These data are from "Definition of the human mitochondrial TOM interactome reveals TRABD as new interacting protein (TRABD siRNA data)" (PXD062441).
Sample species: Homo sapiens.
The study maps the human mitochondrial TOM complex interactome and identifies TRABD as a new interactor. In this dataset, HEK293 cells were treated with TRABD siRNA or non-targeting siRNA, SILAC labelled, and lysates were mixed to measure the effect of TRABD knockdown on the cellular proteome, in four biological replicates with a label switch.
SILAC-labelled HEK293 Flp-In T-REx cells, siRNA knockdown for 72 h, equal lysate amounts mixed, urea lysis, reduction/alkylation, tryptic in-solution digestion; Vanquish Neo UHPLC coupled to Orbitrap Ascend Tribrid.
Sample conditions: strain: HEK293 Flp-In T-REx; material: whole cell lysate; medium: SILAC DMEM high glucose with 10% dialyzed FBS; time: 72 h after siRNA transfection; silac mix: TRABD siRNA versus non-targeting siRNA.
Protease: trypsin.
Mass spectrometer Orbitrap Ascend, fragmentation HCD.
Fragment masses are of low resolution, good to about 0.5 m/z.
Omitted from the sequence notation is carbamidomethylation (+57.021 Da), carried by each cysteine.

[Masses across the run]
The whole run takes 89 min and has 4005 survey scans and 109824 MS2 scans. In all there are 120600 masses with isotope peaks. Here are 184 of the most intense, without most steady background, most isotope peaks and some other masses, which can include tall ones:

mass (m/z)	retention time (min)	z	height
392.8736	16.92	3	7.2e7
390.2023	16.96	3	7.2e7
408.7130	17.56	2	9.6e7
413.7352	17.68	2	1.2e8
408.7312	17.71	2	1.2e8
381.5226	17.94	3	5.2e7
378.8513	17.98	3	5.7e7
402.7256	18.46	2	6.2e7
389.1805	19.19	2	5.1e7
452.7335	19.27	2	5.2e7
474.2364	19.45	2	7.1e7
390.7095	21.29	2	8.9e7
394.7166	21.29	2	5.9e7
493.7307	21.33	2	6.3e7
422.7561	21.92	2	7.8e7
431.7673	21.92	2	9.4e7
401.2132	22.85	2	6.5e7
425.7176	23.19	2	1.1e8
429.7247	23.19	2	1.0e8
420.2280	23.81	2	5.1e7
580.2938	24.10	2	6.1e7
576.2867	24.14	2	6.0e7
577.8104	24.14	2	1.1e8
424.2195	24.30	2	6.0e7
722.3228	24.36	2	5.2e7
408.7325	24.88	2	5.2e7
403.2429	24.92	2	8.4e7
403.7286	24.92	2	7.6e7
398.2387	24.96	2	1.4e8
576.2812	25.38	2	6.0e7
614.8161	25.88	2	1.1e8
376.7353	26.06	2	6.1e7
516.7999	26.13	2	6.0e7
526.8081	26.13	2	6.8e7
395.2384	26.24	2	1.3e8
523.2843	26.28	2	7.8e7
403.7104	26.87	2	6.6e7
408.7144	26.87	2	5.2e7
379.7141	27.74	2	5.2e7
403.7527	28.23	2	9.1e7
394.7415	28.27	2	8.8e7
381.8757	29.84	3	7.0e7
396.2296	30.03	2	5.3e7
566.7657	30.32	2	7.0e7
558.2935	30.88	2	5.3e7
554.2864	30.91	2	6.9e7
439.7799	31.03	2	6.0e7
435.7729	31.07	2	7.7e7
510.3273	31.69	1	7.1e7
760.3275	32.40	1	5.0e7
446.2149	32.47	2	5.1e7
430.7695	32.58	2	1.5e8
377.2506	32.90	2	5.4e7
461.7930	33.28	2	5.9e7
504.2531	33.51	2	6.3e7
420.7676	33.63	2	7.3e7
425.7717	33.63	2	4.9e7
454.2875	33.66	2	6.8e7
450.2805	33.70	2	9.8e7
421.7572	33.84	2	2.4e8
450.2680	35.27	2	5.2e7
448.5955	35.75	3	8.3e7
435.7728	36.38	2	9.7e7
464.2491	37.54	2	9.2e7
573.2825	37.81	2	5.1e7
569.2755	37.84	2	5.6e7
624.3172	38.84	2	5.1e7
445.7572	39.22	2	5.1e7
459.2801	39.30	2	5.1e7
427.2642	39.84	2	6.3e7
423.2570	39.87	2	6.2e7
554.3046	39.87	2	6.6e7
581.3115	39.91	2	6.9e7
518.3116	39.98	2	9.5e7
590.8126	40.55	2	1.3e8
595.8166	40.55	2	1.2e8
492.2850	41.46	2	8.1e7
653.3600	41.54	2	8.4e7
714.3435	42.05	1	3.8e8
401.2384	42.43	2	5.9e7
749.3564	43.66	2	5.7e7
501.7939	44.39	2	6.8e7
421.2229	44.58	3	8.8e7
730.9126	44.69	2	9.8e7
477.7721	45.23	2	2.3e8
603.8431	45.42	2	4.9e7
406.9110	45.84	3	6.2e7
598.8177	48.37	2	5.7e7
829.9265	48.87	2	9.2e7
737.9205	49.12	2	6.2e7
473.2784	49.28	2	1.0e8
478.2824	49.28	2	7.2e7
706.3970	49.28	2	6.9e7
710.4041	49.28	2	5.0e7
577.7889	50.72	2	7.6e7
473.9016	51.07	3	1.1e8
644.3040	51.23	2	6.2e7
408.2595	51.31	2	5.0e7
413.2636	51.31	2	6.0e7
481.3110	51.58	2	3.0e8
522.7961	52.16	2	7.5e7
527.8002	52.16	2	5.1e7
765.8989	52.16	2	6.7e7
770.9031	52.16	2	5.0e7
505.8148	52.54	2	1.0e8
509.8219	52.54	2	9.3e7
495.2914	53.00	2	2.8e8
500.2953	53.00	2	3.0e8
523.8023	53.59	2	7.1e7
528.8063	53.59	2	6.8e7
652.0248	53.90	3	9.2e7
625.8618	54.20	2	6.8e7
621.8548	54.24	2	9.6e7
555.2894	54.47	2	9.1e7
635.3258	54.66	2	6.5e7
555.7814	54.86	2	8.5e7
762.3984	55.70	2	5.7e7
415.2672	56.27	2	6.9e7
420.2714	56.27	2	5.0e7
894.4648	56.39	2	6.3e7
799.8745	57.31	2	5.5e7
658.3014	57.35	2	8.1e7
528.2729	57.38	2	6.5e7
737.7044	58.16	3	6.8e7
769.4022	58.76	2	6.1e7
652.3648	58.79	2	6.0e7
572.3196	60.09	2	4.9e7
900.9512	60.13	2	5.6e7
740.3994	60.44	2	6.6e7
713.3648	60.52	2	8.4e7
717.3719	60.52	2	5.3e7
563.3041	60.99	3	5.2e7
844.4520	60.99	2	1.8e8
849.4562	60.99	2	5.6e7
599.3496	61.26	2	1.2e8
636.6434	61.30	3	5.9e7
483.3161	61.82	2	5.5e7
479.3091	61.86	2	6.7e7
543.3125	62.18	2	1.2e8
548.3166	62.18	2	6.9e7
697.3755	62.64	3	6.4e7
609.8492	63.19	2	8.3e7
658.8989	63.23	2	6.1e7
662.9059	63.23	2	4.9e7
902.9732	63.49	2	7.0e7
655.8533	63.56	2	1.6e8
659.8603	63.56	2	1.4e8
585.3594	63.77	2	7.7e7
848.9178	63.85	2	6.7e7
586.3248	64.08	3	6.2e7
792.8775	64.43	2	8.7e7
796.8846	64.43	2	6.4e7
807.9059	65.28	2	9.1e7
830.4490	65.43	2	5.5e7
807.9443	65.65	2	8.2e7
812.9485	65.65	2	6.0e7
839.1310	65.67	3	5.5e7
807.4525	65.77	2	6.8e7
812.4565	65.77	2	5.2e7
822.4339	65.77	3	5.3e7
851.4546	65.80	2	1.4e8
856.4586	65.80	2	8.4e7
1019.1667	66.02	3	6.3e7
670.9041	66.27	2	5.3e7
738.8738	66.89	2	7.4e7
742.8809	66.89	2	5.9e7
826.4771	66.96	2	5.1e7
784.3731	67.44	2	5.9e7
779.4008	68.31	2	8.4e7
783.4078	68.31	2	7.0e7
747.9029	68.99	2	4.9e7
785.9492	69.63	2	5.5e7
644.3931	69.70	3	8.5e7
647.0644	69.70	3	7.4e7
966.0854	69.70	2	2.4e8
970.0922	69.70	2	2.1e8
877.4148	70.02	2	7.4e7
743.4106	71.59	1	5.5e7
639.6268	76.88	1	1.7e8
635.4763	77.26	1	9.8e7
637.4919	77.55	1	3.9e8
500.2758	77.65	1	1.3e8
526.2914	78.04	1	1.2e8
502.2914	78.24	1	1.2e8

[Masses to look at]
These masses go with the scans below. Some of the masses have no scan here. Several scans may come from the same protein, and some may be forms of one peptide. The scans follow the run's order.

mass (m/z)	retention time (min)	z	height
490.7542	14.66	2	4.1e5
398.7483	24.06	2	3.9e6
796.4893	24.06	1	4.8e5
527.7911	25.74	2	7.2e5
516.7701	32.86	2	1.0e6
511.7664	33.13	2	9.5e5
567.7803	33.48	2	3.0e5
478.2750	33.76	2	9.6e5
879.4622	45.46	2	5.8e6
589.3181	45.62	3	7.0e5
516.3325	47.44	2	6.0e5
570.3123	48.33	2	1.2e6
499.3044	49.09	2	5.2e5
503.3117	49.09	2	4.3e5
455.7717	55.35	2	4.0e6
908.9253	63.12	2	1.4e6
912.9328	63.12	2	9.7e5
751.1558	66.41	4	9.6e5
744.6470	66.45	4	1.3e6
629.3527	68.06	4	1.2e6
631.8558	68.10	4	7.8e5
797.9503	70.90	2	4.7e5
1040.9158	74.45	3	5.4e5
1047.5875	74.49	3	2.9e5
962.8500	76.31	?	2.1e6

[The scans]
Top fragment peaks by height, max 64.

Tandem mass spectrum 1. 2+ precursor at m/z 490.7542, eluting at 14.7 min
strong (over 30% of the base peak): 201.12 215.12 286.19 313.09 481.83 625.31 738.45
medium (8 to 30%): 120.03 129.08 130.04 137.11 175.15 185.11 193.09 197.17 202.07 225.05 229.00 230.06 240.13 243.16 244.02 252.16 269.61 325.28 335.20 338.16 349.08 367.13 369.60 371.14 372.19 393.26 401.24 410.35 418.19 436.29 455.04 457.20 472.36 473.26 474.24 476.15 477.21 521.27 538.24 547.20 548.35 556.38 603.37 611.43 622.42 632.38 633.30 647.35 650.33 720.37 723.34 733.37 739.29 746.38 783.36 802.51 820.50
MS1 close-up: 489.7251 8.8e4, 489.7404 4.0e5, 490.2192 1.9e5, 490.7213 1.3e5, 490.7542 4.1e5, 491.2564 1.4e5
Rank 1: EIISHDTR(+10.01)
Chance of being right: 99%
Not ruled out: none found
Source protein: NADH-cytochrome b5 reductase 3 (CYB5R3, P00387)
Marked peaks: y5 = 625.31; y2 = 286.19; y6 = 738.45; a2 = 215.12; precursor-H2O^2+ = 481.83; y5^2+ = 313.09; b2 = 243.16; y4 = 538.24; y4^2+ = 269.61; y3 = 401.24; y1 = 185.11; y6 isotope = 739.29; y4-NH3 = 521.27; b2-H2O = 225.05; y6-H2O = 720.37; b3-H2O = 338.16

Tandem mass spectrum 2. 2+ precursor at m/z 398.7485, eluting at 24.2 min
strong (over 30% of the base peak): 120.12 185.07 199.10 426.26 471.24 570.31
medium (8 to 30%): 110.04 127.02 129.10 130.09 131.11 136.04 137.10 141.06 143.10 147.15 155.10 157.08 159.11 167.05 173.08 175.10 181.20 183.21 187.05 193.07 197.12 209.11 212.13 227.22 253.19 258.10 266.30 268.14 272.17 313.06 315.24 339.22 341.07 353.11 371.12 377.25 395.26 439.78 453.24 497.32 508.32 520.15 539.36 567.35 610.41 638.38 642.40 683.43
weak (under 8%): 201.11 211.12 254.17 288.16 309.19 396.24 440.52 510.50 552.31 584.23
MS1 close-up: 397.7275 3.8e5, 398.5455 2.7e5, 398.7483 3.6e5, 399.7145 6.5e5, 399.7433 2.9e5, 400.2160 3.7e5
Rank 1: LIVGTAGR(+10.01)
Chance of being right: 99%
Not ruled out: none found
Source protein: Mitotic checkpoint protein BUB3 (BUB3, O43684)
Marked peaks: y6 = 570.31; a2 = 199.10; y1 = 185.07; y5 = 471.24; b2-H2O = 209.11; y1-H2O = 167.05; y7 = 683.43; b2 = 227.22; y3 = 313.06; y6-H2O = 552.31; a7 = 584.23; b3-NH3 = 309.19

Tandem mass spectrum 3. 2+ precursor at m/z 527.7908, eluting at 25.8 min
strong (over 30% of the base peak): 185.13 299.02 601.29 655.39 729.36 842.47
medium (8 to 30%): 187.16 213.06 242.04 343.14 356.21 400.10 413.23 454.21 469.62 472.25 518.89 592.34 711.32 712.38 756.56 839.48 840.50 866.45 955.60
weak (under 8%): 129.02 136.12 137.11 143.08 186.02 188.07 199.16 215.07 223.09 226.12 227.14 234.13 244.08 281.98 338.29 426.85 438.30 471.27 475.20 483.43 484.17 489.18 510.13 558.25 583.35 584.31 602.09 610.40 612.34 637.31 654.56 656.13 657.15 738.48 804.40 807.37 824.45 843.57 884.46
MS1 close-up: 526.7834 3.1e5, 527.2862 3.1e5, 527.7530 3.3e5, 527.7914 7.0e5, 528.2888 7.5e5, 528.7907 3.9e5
Rank 1: VLLQEEGTR(+10.01)
Chance of being right: 99%
Not ruled out: none found
Source protein: Desmoplakin (DSP, P15924)
Marked peaks: y7 = 842.47; y6 = 729.36; y1 or a2 = 185.13; y5 = 601.29; b2 = 213.06; b6 = 712.38; y4 = 472.25; precursor-H2O^2+ = 518.89; y3 = 343.14; y8 = 955.60; b4 or y4-H2O = 454.21; y6-H2O^2+ = 356.21; y6-H2O = 711.32; y7 isotope = 843.57; y7-H2O = 824.45

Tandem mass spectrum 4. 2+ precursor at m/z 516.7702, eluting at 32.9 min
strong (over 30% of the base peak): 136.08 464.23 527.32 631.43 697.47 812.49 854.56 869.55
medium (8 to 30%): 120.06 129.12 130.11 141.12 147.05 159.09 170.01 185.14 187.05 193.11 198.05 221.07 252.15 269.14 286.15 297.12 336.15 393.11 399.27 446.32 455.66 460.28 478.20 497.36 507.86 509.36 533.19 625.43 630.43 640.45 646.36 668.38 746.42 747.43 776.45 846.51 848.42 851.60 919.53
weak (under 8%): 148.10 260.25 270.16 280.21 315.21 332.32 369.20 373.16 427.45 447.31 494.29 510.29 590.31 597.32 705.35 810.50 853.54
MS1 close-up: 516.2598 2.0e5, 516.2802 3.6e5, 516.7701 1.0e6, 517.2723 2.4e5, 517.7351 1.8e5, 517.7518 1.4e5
Rank 1: YGDGIQLTR(+10.01)
Chance of being right: 99%
Not ruled out: none found
Source protein: Desmoplakin (DSP, P15924)
Marked peaks: y8 = 869.55; y4 = 527.32; y6 = 697.47; y7 = 812.49; y5 = 640.45; y3 = 399.27; b7 = 747.43; a5 = 478.20; y2-NH3 = 269.14; b2 = 221.07; y1 = 185.14; y2 = 286.15; b4 = 393.11; b3 = 336.15; b8 = 848.42; precursor-H2O^2+ = 507.86; y4-H2O = 509.36; a2 = 193.11

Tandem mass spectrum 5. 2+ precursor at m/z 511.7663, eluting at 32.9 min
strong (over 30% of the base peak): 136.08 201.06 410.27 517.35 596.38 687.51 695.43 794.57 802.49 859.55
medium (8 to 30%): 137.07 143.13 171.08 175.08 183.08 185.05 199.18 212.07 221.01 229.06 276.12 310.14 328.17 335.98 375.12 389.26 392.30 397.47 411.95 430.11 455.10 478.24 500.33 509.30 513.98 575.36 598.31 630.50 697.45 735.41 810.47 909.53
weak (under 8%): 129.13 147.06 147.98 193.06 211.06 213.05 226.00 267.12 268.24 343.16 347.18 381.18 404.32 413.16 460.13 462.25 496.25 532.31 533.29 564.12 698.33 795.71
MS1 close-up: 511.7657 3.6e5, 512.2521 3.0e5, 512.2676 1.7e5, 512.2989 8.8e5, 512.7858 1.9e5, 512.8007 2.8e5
Relative to scan 4, the neutral mass is about 10.01 Da lighter. The peaks in common include scan 4's b2 and b3. Moved by the same mass: scan 4's y1 to 175.08, y2 to 276.12, y3 to 389.26, y4 to 517.35, y5 to 630.50.
Rank 1: YGDGIQLTR
Chance of being right: 99%
Not ruled out: none found
Source protein: Desmoplakin (DSP, P15924)
Marked peaks: y8 = 859.55; y4 = 517.35; y6 = 687.51; y7 = 802.49; b4-H2O = 375.12; y3 = 389.26; b2 = 221.01; b3 = 335.98; y5 = 630.50; y2 = 276.12; y1 = 175.08; y4-NH3 = 500.33; a2 = 193.06

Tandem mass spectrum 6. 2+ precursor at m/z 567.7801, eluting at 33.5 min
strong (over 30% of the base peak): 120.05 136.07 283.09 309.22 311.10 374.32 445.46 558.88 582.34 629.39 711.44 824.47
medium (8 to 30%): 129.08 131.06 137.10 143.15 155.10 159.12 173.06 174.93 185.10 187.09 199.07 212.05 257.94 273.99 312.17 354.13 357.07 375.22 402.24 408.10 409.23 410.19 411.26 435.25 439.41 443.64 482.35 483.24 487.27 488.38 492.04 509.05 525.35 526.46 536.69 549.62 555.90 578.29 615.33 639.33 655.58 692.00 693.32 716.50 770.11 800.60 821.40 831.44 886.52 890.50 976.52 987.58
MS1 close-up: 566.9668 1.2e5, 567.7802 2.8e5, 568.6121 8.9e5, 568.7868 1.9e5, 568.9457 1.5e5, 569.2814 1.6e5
Rank 1: FYIEGSEPGK(+8.01)
Chance of being right: 99%
Not ruled out: none found
Source protein: Mitochondrial import inner membrane translocase subunit Tim21 (TIMM21, Q9BVV7)
Marked peaks: a2 = 283.09; y3 = 309.22; y8 = 824.47; imm. Y = 136.07; y7 = 711.44; b2 = 311.10; y6 = 582.34; precursor-H2O^2+ = 558.88; y2 = 212.05; y9 = 987.58; y1 = 155.10; y5 = 525.35

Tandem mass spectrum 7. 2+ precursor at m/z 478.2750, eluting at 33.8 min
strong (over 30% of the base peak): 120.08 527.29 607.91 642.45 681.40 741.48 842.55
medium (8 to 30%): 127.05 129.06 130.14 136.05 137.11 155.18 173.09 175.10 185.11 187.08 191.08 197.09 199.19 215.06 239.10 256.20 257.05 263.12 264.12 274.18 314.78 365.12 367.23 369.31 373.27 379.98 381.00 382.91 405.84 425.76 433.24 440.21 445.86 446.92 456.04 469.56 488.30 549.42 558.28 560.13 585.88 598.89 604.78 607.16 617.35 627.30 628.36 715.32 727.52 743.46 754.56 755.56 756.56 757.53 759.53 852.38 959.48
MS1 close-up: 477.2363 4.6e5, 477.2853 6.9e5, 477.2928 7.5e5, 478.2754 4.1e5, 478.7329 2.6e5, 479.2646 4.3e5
Rank 1: LTVDSAIAR(+10.01)
Chance of being right: 99%
Not ruled out: none found
Source protein: Desmoplakin (DSP, P15924)
Marked peaks: y7 = 741.48; y6 = 642.45; y8 = 842.55; y5 = 527.29; a2 = 187.08; b2 = 215.06; y1 = 185.11; y3 = 369.31; b2-H2O = 197.09; precursor-H2O^2+ = 469.56; y2 = 256.20; y4 = 440.21

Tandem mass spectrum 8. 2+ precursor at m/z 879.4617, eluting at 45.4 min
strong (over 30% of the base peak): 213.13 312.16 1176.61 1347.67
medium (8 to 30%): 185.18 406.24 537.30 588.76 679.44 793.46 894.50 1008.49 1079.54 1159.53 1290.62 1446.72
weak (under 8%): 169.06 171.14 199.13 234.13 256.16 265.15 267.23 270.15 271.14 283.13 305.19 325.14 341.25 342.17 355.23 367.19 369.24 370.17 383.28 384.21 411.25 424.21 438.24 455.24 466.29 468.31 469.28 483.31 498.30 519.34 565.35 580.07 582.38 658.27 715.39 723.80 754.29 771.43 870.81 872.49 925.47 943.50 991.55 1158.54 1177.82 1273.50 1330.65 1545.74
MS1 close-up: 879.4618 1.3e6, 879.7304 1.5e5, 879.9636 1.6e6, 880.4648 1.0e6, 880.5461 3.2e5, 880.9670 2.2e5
Rank 1: VIVVGNPANTNCLTASK
Chance of being right: 99%
Not ruled out: none found
Source protein: Malate dehydrogenase, cytoplasmic (MDH1, P40925)
Marked peaks: y11 = 1176.61; y13 = 1347.67; b2 = 213.13; b3 = 312.16; a2 = 185.18; y11^2+ = 588.76; y9 = 1008.49; y14 = 1446.72; y12 = 1290.62; y8 = 894.50; y7 = 793.46; y10 = 1079.54; y4 = 406.24; y11-NH3 = 1159.53; b7 or y6 = 679.44; y15 = 1545.74; y3 = 305.19; b6-NH3 = 565.35; y11-H2O = 1158.54; y2 = 234.13; b6 = 582.38; y13-NH3 = 1330.65; b4 = 411.25; y5 = 519.34; y12-NH3 = 1273.50; y14^2+ = 723.80; a4 = 383.28; b5 = 468.31; y9-NH3 = 991.55

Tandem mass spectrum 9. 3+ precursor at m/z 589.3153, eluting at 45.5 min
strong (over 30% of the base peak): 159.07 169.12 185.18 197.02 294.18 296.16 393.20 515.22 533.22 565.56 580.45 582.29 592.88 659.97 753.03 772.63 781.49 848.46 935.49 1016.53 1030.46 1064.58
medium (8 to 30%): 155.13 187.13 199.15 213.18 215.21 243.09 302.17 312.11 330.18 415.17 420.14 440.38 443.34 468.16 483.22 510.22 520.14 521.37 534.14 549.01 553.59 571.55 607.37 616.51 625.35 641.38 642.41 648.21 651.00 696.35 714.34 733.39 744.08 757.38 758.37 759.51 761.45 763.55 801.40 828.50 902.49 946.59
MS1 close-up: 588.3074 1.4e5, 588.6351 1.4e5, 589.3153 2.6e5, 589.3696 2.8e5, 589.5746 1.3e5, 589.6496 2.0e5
Relative to scan 8, this peptide measures about 8.02 Da heavier. The peaks in common include scan 8's b2, b3, b5 and b6. Shifted by that mass, divided by the ion's charge: scan 8's y7 to 801.40, y8 to 902.49, y9 to 1016.53, y11^2+ to 592.88.
Rank 1: VIVVGNPANTNCLTASK(+8.01)
Chance of being right: 99%
Not ruled out: none found
Source protein: Malate dehydrogenase, cytoplasmic (MDH1, P40925)
Marked peaks: a2 = 185.18; y9 = 1016.53; b3-H2O = 294.18; y11^2+ = 592.88; b6 = 582.29; y8 = 902.49; b2 = 213.18; b10^2+ = 483.22; b3 = 312.11; y7 = 801.40; y1 = 155.13; y5-NH3 = 510.22; b5 = 468.16

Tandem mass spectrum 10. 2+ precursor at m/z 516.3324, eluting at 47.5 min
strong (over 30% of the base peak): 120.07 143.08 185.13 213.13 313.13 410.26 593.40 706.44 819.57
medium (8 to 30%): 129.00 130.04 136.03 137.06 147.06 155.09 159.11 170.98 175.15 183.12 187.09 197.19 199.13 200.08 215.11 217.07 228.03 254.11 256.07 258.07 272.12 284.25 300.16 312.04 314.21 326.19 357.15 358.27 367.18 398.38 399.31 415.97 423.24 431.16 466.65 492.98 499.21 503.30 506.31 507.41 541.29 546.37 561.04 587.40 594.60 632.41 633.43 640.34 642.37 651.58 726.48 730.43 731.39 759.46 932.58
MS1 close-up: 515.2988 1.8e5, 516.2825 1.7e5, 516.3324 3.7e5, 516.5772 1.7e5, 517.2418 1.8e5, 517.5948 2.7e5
Rank 1: VLLLSHLAR(+10.01)
Chance of being right: 99%
Not ruled out: none found
Source protein: Translocation protein SEC63 homolog (SEC63, Q9UGP8)
Marked peaks: y7 = 819.57; y1 or a2 = 185.13; y5 = 593.40; y6 = 706.44; b2 = 213.13; y7^2+ = 410.26; precursor-H2O^2+ = 507.41; y4 = 506.31; y5 isotope = 594.60; b3 = 326.19; y2 = 256.07; y8 = 932.58

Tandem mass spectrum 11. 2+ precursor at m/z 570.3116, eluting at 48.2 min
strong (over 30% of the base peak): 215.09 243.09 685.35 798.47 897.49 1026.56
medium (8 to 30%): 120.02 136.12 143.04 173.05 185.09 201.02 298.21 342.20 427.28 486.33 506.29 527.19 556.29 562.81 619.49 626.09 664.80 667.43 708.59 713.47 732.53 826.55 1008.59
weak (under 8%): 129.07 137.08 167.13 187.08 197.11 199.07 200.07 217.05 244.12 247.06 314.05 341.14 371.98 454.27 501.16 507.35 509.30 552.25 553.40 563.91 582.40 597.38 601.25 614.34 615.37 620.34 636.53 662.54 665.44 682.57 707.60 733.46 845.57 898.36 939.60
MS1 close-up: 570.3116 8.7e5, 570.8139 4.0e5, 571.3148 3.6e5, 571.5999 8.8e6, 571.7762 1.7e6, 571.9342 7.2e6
Rank 1: IEVLEEELR(+10.01)
Chance of being right: 99%
Not ruled out: none found
Source protein: Desmoplakin (DSP, P15924)
Marked peaks: y7 = 897.49; y6 = 798.47; b2 = 243.09; y5 = 685.35; y8 = 1026.56; a2 = 215.09; b6 = 713.47; y1 = 185.09; y4 = 556.29; b3 = 342.20; y3 = 427.28; y2 = 298.21; y8-H2O = 1008.59; y5-H2O = 667.43; y7 isotope = 898.36; y1-H2O = 167.13

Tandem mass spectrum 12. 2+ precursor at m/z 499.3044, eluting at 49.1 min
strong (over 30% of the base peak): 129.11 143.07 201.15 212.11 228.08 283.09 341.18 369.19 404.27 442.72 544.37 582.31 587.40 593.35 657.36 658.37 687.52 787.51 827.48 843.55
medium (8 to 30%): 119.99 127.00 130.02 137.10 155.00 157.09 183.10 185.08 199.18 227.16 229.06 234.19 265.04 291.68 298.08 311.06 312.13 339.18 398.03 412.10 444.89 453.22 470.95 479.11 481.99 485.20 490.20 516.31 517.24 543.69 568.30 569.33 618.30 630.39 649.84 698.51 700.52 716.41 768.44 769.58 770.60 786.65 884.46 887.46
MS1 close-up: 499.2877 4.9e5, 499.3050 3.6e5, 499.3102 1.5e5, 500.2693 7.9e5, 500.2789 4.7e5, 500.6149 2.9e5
Rank 1: GPGVGLLGISK
Chance of being right: 99%
Not ruled out: none found
Source protein: Acyl-coenzyme A thioesterase 1 (ACOT1, Q86TX2) (or a close relative)
Marked peaks: y7 = 687.52; y9 = 843.55; y4 = 404.27; b3 = 212.11; y1-H2O = 129.11; b2 = 155.00; y2 = 234.19; y8 = 786.65; y5 = 517.24; y10^2+ = 470.95; y6 = 630.39; b4 = 311.06; precursor-H2O^2+ = 490.20; b2-H2O = 137.10

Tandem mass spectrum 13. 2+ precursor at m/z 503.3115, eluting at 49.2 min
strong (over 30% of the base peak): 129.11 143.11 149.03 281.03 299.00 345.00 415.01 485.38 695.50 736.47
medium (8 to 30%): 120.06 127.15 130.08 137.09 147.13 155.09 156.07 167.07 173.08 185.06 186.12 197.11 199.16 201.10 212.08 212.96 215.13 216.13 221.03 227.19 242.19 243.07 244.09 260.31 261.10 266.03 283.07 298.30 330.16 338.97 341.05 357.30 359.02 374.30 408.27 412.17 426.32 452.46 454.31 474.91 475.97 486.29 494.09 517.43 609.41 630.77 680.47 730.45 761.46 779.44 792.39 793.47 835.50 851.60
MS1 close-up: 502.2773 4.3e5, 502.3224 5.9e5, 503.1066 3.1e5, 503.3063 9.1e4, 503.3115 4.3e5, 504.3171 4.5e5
Relative to scan 12, the neutral mass is about 8.01 Da heavier. The peaks in common include scan 12's b3. Shifted by that mass, divided by the ion's charge: that scan's y2 to 242.19, y4 to 412.17, y7 to 695.50, y9 to 851.60, y10^2+ to 474.91.
Rank 1: GPGVGLLGISK(+8.01)
Chance of being right: 80%
Not ruled out: something else 20%
Source protein: Acyl-coenzyme A thioesterase 1 (ACOT1, Q86TX2) (or a close relative), if the peptide is right
Marked peaks: y7 = 695.50; y9 = 851.60; y2 = 242.19; b3 = 212.08; b2-H2O = 137.09; b2 or y1 = 155.09; y10^2+ = 474.91; a2 = 127.15; y9^2+ = 426.32; y4 = 412.17

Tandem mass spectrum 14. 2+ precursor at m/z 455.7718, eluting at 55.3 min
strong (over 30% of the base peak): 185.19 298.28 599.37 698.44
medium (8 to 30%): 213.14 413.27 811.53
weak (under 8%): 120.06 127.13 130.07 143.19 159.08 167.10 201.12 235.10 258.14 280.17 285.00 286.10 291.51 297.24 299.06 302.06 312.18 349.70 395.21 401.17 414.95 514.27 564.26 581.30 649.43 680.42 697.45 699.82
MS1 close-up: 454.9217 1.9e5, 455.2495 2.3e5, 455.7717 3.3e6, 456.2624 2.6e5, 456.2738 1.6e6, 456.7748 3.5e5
Rank 1: VLVWDLR(+10.01)
Chance of being right: 99%
Not ruled out: none found
Source protein: Mitotic checkpoint protein BUB3 (BUB3, O43684)
Marked peaks: y5 = 698.44; y2 = 298.28; y1 or a2 = 185.19; y4 = 599.37; b2 = 213.14; y6 = 811.53; y3 = 413.27; y2-H2O = 280.17; y4-H2O = 581.30; imm. W = 159.08; y1-H2O = 167.10; y5-H2O = 680.42; y3-H2O = 395.21

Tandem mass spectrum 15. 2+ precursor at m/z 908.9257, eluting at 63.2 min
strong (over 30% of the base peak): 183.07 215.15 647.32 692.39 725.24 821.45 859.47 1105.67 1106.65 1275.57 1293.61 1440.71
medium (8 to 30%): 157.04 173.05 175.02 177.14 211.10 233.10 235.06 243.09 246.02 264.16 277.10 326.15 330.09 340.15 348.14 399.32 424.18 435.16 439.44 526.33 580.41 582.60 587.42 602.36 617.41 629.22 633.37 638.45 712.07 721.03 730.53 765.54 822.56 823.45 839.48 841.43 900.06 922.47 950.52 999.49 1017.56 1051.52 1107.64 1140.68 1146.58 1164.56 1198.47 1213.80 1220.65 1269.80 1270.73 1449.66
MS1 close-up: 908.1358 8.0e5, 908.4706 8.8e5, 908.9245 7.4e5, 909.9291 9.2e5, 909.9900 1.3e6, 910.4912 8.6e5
Rank 1: ELTEEKESAFEFLSSA
Chance of being right: 99%
Not ruled out: none found
Source protein: Malate dehydrogenase, cytoplasmic (MDH1, P40925)
Marked peaks: b11 = 1293.61; b11^2+ = 647.32; a2 = 215.15; b7 = 859.47; b11-H2O = 1275.57; b12 = 1440.71; b9-H2O = 999.49; b5 = 602.36; b2 = 243.09; b3-H2O = 326.15; b10 = 1164.56; b9 = 1017.56; y2 = 177.14; b7-H2O = 841.43; b6 = 730.53; precursor-H2O^2+ = 900.06; b10-H2O = 1146.58; b12^2+ = 721.03; y3 = 264.16

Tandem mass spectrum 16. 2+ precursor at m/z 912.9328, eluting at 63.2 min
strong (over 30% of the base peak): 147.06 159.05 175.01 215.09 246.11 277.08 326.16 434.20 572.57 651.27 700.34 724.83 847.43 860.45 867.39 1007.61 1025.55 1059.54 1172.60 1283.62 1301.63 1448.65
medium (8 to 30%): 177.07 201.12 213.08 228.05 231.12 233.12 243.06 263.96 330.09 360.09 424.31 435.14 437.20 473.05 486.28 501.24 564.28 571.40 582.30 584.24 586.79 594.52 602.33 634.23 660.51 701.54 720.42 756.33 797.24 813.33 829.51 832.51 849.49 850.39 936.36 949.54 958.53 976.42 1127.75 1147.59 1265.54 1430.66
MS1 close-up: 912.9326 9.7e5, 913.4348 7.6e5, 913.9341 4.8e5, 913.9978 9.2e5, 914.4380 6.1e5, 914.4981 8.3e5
Against scan 15, this peptide measures about 8.01 Da heavier. The peaks in common include scan 15's b2, b5 and y2. Moved by the same mass, divided by the ion's charge: scan 15's b7 to 867.39, b9 to 1025.55, b10 to 1172.60, b11 to 1301.63, b11^2+ to 651.27.
Rank 1: ELTEEK(+8.01)ESAFEFLSSA
Chance of being right: 99%
Not ruled out: none found
Source protein: Malate dehydrogenase, cytoplasmic (MDH1, P40925)
Marked peaks: b11 = 1301.63; b11^2+ = 651.27; b12 = 1448.65; b11-H2O = 1283.62; b10 = 1172.60; a2 = 215.09; b9 = 1025.55; b3-H2O = 326.16; y3-H2O = 246.11; b12^2+ = 724.83; y2-H2O = 159.05; b7 = 867.39; y2 = 177.07; b2 = 243.06; b5 = 602.33; b6-H2O = 720.42; b10^2+ = 586.79; b7-H2O = 849.49; y9 = 958.53; b5-H2O = 584.24; b8-H2O = 936.36; b12-H2O = 1430.66

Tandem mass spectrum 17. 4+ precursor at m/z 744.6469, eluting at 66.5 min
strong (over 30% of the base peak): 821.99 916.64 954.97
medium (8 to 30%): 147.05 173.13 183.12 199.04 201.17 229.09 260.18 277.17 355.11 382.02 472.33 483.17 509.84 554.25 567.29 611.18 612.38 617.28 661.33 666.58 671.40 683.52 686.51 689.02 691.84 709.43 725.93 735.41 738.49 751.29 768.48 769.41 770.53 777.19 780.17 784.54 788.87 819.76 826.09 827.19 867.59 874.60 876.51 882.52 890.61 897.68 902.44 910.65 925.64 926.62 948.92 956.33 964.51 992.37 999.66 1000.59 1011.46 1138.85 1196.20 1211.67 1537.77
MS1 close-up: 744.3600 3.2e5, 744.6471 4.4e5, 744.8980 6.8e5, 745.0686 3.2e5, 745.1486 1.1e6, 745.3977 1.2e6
Rank 1: IDGNLVVRPYTPISSDDDKGFVDLVIK
Chance of being right: 98%
Not ruled out: none found
Source protein: NADH-cytochrome b5 reductase 3 (CYB5R3, P00387)
Marked peaks: y26^3+ = 954.97; y25^3+ = 916.64; y22^3+ = 821.99; y21^3+ = 788.87; y8 = 890.61; y16^2+ = 874.60; y2 = 260.18; b8 = 867.59; y13^2+ = 725.93; y1 = 147.05; y4 = 472.33; b9 = 964.51; b6 = 612.38; b2 = 229.09; y24^3+ = 897.68; y14 = 1537.77; y9^2+ = 509.84; y6 = 686.51; y18^3+ = 671.40; y14^2+ = 769.41; y15^2+ = 826.09; y10^2+ = 567.29; b11-NH3 = 1211.67; y17^3+ = 617.28

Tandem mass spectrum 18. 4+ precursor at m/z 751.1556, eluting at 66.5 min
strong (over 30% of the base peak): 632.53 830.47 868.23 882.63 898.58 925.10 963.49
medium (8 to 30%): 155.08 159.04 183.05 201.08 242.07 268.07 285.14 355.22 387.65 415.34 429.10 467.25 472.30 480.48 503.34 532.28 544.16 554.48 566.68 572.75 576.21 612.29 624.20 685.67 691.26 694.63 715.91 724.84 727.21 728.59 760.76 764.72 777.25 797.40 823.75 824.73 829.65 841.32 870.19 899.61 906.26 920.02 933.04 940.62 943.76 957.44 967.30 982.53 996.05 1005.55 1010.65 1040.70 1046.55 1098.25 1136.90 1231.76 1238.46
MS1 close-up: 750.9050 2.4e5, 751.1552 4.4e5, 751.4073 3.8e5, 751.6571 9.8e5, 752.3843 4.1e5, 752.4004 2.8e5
Compared with scan 17, this peptide measures about 26.03 Da heavier. Recurring here: scan 17's b6. Shifted by that mass, divided by the ion's charge: scan 17's y22^3+ to 830.47, y26^3+ to 963.49.
Rank 1: IDGNLVVR(+10.01)PYTPISSDDDK(+8.01)GFVDLVIK(+8.01)
Chance of being right: 99%
Not ruled out: none found
Source protein: NADH-cytochrome b5 reductase 3 (CYB5R3, P00387)
Marked peaks: y26^3+ = 963.49; y23^3+ = 868.23; y22^3+ = 830.47; y8 = 898.58; y16^2+ = 882.63; y2 or b3-H2O = 268.07; b13^2+ or y13-H2O^2+ = 724.84; y4 = 480.48; y1 = 155.08; y17^2+ = 933.04; b6 = 612.29; y6 = 694.63; y8 isotope = 899.61

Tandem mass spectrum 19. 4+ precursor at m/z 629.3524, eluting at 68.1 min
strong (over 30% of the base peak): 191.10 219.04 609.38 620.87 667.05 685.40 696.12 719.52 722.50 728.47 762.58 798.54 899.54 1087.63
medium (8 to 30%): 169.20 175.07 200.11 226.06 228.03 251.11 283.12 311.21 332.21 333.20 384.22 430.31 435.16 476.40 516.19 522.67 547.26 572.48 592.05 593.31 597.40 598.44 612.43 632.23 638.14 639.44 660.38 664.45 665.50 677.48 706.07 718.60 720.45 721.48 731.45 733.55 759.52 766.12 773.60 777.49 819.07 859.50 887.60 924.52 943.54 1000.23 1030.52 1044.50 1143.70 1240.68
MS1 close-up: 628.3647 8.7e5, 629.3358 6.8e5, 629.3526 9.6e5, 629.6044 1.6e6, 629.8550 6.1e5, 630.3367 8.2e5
Rank 1: FALPSPQHILGLPVGQHIYLSAR
Chance of being right: 99%
Not ruled out: none found
Source protein: NADH-cytochrome b5 reductase 3 (CYB5R3, P00387)
Marked peaks: y11^2+ = 620.87; b20^3+ or y20^3+ = 728.47; y18^3+ = 667.05; y6 = 722.50; b10-NH3 = 1087.63; y14^2+ = 762.58; b2 = 219.04; a2 = 191.10; y5 = 609.38; y19^3+ = 696.12; y11 = 1240.68; y9 = 1044.50; y7 = 859.50; y7^2+ = 430.31; y18^2+ = 1000.23; y12^2+ or b13-H2O^2+ = 677.48; b12^2+ = 638.14; y15^2+ = 819.07; y1 = 175.07; y16^2+ = 887.60; y10 = 1143.70; b3 = 332.21; y13^2+ = 706.07; b5 = 516.19; y10^2+ or b11-H2O^2+ = 572.48

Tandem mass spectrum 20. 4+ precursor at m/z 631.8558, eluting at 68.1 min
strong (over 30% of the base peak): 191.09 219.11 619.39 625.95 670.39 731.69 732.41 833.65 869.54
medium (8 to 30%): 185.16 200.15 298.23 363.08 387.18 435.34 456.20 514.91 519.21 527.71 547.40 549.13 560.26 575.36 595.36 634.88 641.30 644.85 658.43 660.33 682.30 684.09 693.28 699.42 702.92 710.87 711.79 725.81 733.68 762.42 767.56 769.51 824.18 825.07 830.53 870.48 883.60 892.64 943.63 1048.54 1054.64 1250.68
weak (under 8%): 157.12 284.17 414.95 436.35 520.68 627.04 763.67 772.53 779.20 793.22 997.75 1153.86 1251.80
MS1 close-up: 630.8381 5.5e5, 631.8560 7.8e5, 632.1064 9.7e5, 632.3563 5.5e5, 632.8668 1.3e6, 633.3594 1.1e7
Relative to scan 19, this peptide measures about 10.01 Da heavier. The peaks in common include that scan's b2. Shifted by that mass, divided by the ion's charge: scan 19's y1 to 185.16, y5 to 619.39, y6 to 732.41, y7 to 869.54, y7^2+ to 435.34.
Rank 1: FALPSPQHILGLPVGQHIYLSAR(+10.01)
Chance of being right: 99%
Not ruled out: none found
Source protein: NADH-cytochrome b5 reductase 3 (CYB5R3, P00387)
Marked peaks: y20^3+ = 731.69; y11^2+ = 625.95; y18^3+ = 670.39; b2 = 219.11; y5 = 619.39; y7 = 869.54; a2 = 191.09; y6 = 732.41; y15^2+ = 824.18; y13^2+ = 710.87; y14^2+ = 767.56; y11 = 1250.68; y21^3+ = 769.51; y9 = 1054.64; y16^2+ = 892.64; y1 = 185.16; y7^2+ = 435.34; y4 = 456.20; b6-H2O = 595.36; y19^3+ = 699.42; y12^2+ = 682.30; y7 isotope = 870.48; y16-H2O^2+ = 883.60; y19^2+ = 1048.54; y8 = 997.75; y22^3+ = 793.22; y11 isotope = 1251.80; y21^2+ = 1153.86

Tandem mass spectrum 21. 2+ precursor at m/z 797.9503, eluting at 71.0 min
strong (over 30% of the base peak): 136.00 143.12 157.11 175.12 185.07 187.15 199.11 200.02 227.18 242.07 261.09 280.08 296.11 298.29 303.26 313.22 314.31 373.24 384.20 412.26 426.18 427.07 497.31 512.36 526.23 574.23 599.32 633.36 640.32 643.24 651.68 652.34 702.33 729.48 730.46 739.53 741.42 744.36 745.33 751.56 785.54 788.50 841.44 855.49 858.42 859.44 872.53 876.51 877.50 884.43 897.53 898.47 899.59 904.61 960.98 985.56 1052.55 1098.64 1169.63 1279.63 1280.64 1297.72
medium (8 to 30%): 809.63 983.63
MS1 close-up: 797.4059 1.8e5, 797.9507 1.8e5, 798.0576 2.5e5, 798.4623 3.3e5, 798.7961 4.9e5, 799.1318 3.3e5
Rank 1: ALLQAILQTEDMLK(+8.01)
Chance of being right: 99%
Not ruled out: none found
Source protein: Desmoplakin (DSP, P15924)
Marked peaks: y8 = 985.56; y10 = 1169.63; y9 = 1098.64; y6 = 744.36; b2 = 185.07; a2 = 157.11; b4 = 426.18; y7 = 872.53; b3 = 298.29; y5 = 643.24; b5 = 497.31; y11 = 1297.72; y6 isotope = 745.33

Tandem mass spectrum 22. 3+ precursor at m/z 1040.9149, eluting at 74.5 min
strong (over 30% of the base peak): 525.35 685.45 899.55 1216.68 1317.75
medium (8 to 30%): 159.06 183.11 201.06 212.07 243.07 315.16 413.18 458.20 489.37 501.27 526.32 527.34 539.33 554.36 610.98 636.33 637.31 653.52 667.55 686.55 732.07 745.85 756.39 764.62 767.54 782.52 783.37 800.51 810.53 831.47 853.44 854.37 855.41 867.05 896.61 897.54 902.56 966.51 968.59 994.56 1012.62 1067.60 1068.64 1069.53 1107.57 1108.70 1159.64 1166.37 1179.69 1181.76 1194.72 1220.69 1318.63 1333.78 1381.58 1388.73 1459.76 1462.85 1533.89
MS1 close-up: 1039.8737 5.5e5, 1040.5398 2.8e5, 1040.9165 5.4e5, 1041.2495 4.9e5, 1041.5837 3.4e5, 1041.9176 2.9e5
Rank 1: IGLVRPGTALELLEAQAATGFIVDPVSNLR
Chance of being right: 98%
Not ruled out: none found
Source protein: Desmoplakin (DSP, P15924)
Marked peaks: y6 = 685.45; y11 = 1216.68; y8 = 899.55; y12 = 1317.75; y13 = 1388.73; b12^2+ = 610.98; y7 = 800.51; b11 = 1107.57; y9 = 1012.62; b11^2+ = 554.36; b14^2+ = 732.07; y6 isotope = 686.55; b12 = 1220.69; b16^2+ = 831.47; y10 = 1159.64; b15 = 1533.89; b17^2+ = 867.05; b14 = 1462.85; b13 = 1333.78; y9-H2O = 994.56; b13^2+ = 667.55; b15^2+ = 767.54; b18^2+ = 902.56; y12 isotope = 1318.63; y14 = 1459.76; b6 = 636.33; y4 = 489.37; b11 isotope = 1108.70; b5 = 539.33

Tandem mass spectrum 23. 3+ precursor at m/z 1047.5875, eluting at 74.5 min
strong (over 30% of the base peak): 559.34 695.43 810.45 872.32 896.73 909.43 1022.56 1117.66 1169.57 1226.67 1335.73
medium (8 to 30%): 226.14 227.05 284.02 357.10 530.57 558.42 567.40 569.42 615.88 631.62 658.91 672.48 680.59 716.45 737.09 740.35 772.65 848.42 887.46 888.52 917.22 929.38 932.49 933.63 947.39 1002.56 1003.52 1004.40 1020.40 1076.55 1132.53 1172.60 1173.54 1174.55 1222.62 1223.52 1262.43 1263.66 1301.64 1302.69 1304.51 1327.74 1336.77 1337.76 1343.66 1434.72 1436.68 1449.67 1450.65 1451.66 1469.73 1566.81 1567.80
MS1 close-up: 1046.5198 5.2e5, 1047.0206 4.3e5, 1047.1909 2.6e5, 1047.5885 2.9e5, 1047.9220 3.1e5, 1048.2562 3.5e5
Rank 1: IGLVR(+10.01)PGTALELLEAQAATGFIVDPVSNLR(+10.01)
Chance of being right: 99%
Not ruled out: none found
Source protein: Desmoplakin (DSP, P15924)
Marked peaks: y6 = 695.43; y11 = 1226.67; y8 = 909.43; b11 = 1117.66; b11^2+ = 559.34; b17^2+ = 872.32; y10 = 1169.57; y9 = 1022.56; y7 = 810.45; b12^2+ = 615.88; y12 = 1327.74; b13^2+ = 672.48; y14 = 1469.73; b14^2+ = 737.09; b15^2+ = 772.65

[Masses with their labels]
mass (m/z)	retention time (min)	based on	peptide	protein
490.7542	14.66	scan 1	EIISHDTR(+10.01)	CYB5R3
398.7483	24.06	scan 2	LIVGTAGR(+10.01)	BUB3
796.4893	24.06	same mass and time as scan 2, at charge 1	LIVGTAGR(+10.01)	BUB3
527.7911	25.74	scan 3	VLLQEEGTR(+10.01)	DSP
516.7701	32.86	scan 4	YGDGIQLTR(+10.01)	DSP
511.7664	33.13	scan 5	YGDGIQLTR	DSP
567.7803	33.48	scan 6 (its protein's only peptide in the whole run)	FYIEGSEPGK(+8.01)	TIMM21 (rests on one peptide)
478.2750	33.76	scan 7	LTVDSAIAR(+10.01)	DSP
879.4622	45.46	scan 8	VIVVGNPANTNCLTASK	MDH1
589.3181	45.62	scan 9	VIVVGNPANTNCLTASK(+8.01)	MDH1
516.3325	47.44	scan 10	VLLLSHLAR(+10.01)	SEC63
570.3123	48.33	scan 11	IEVLEEELR(+10.01)	DSP
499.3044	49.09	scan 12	GPGVGLLGISK	ACOT1 (or a close relative)
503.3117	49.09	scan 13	GPGVGLLGISK(+8.01) (uncertain)	ACOT1 (or a close relative), if the peptide is right
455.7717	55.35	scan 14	VLVWDLR(+10.01)	BUB3
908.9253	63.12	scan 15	ELTEEKESAFEFLSSA	MDH1
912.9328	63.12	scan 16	ELTEEK(+8.01)ESAFEFLSSA	MDH1
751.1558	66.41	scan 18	IDGNLVVR(+10.01)PYTPISSDDDK(+8.01)GFVDLVIK(+8.01)	CYB5R3
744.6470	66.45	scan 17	IDGNLVVRPYTPISSDDDKGFVDLVIK	CYB5R3
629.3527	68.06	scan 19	FALPSPQHILGLPVGQHIYLSAR	CYB5R3
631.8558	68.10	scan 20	FALPSPQHILGLPVGQHIYLSAR(+10.01)	CYB5R3
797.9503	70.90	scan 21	ALLQAILQTEDMLK(+8.01)	DSP
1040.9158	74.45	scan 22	IGLVRPGTALELLEAQAATGFIVDPVSNLR	DSP
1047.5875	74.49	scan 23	IGLVR(+10.01)PGTALELLEAQAATGFIVDPVSNLR(+10.01)	DSP
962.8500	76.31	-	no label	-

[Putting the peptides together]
- Scans 1, 17, 18, 19 and 20: 3 peptides of NADH-cytochrome b5 reductase 3 (CYB5R3, P00387). These scans cover residues 51-58 and 62-111 of its 301 residues.
- Scans 2 and 14: 2 peptides of Mitotic checkpoint protein BUB3 (BUB3, O43684). These scans cover residues 150-157 and 159-165 of its 328 residues.
- Scans 3, 4, 5, 7, 11, 21, 22 and 23: 6 peptides of Desmoplakin (DSP, P15924). These scans cover residues 95-103, 772-785, 1034-1042, 1176-1184, 2067-2075 and 2280-2309 of its 2871 residues.
- Scans 8, 9, 15 and 16: 2 peptides of Malate dehydrogenase, cytoplasmic (MDH1, P40925). These scans cover residues 126-142 and 319-334 of its 334 residues.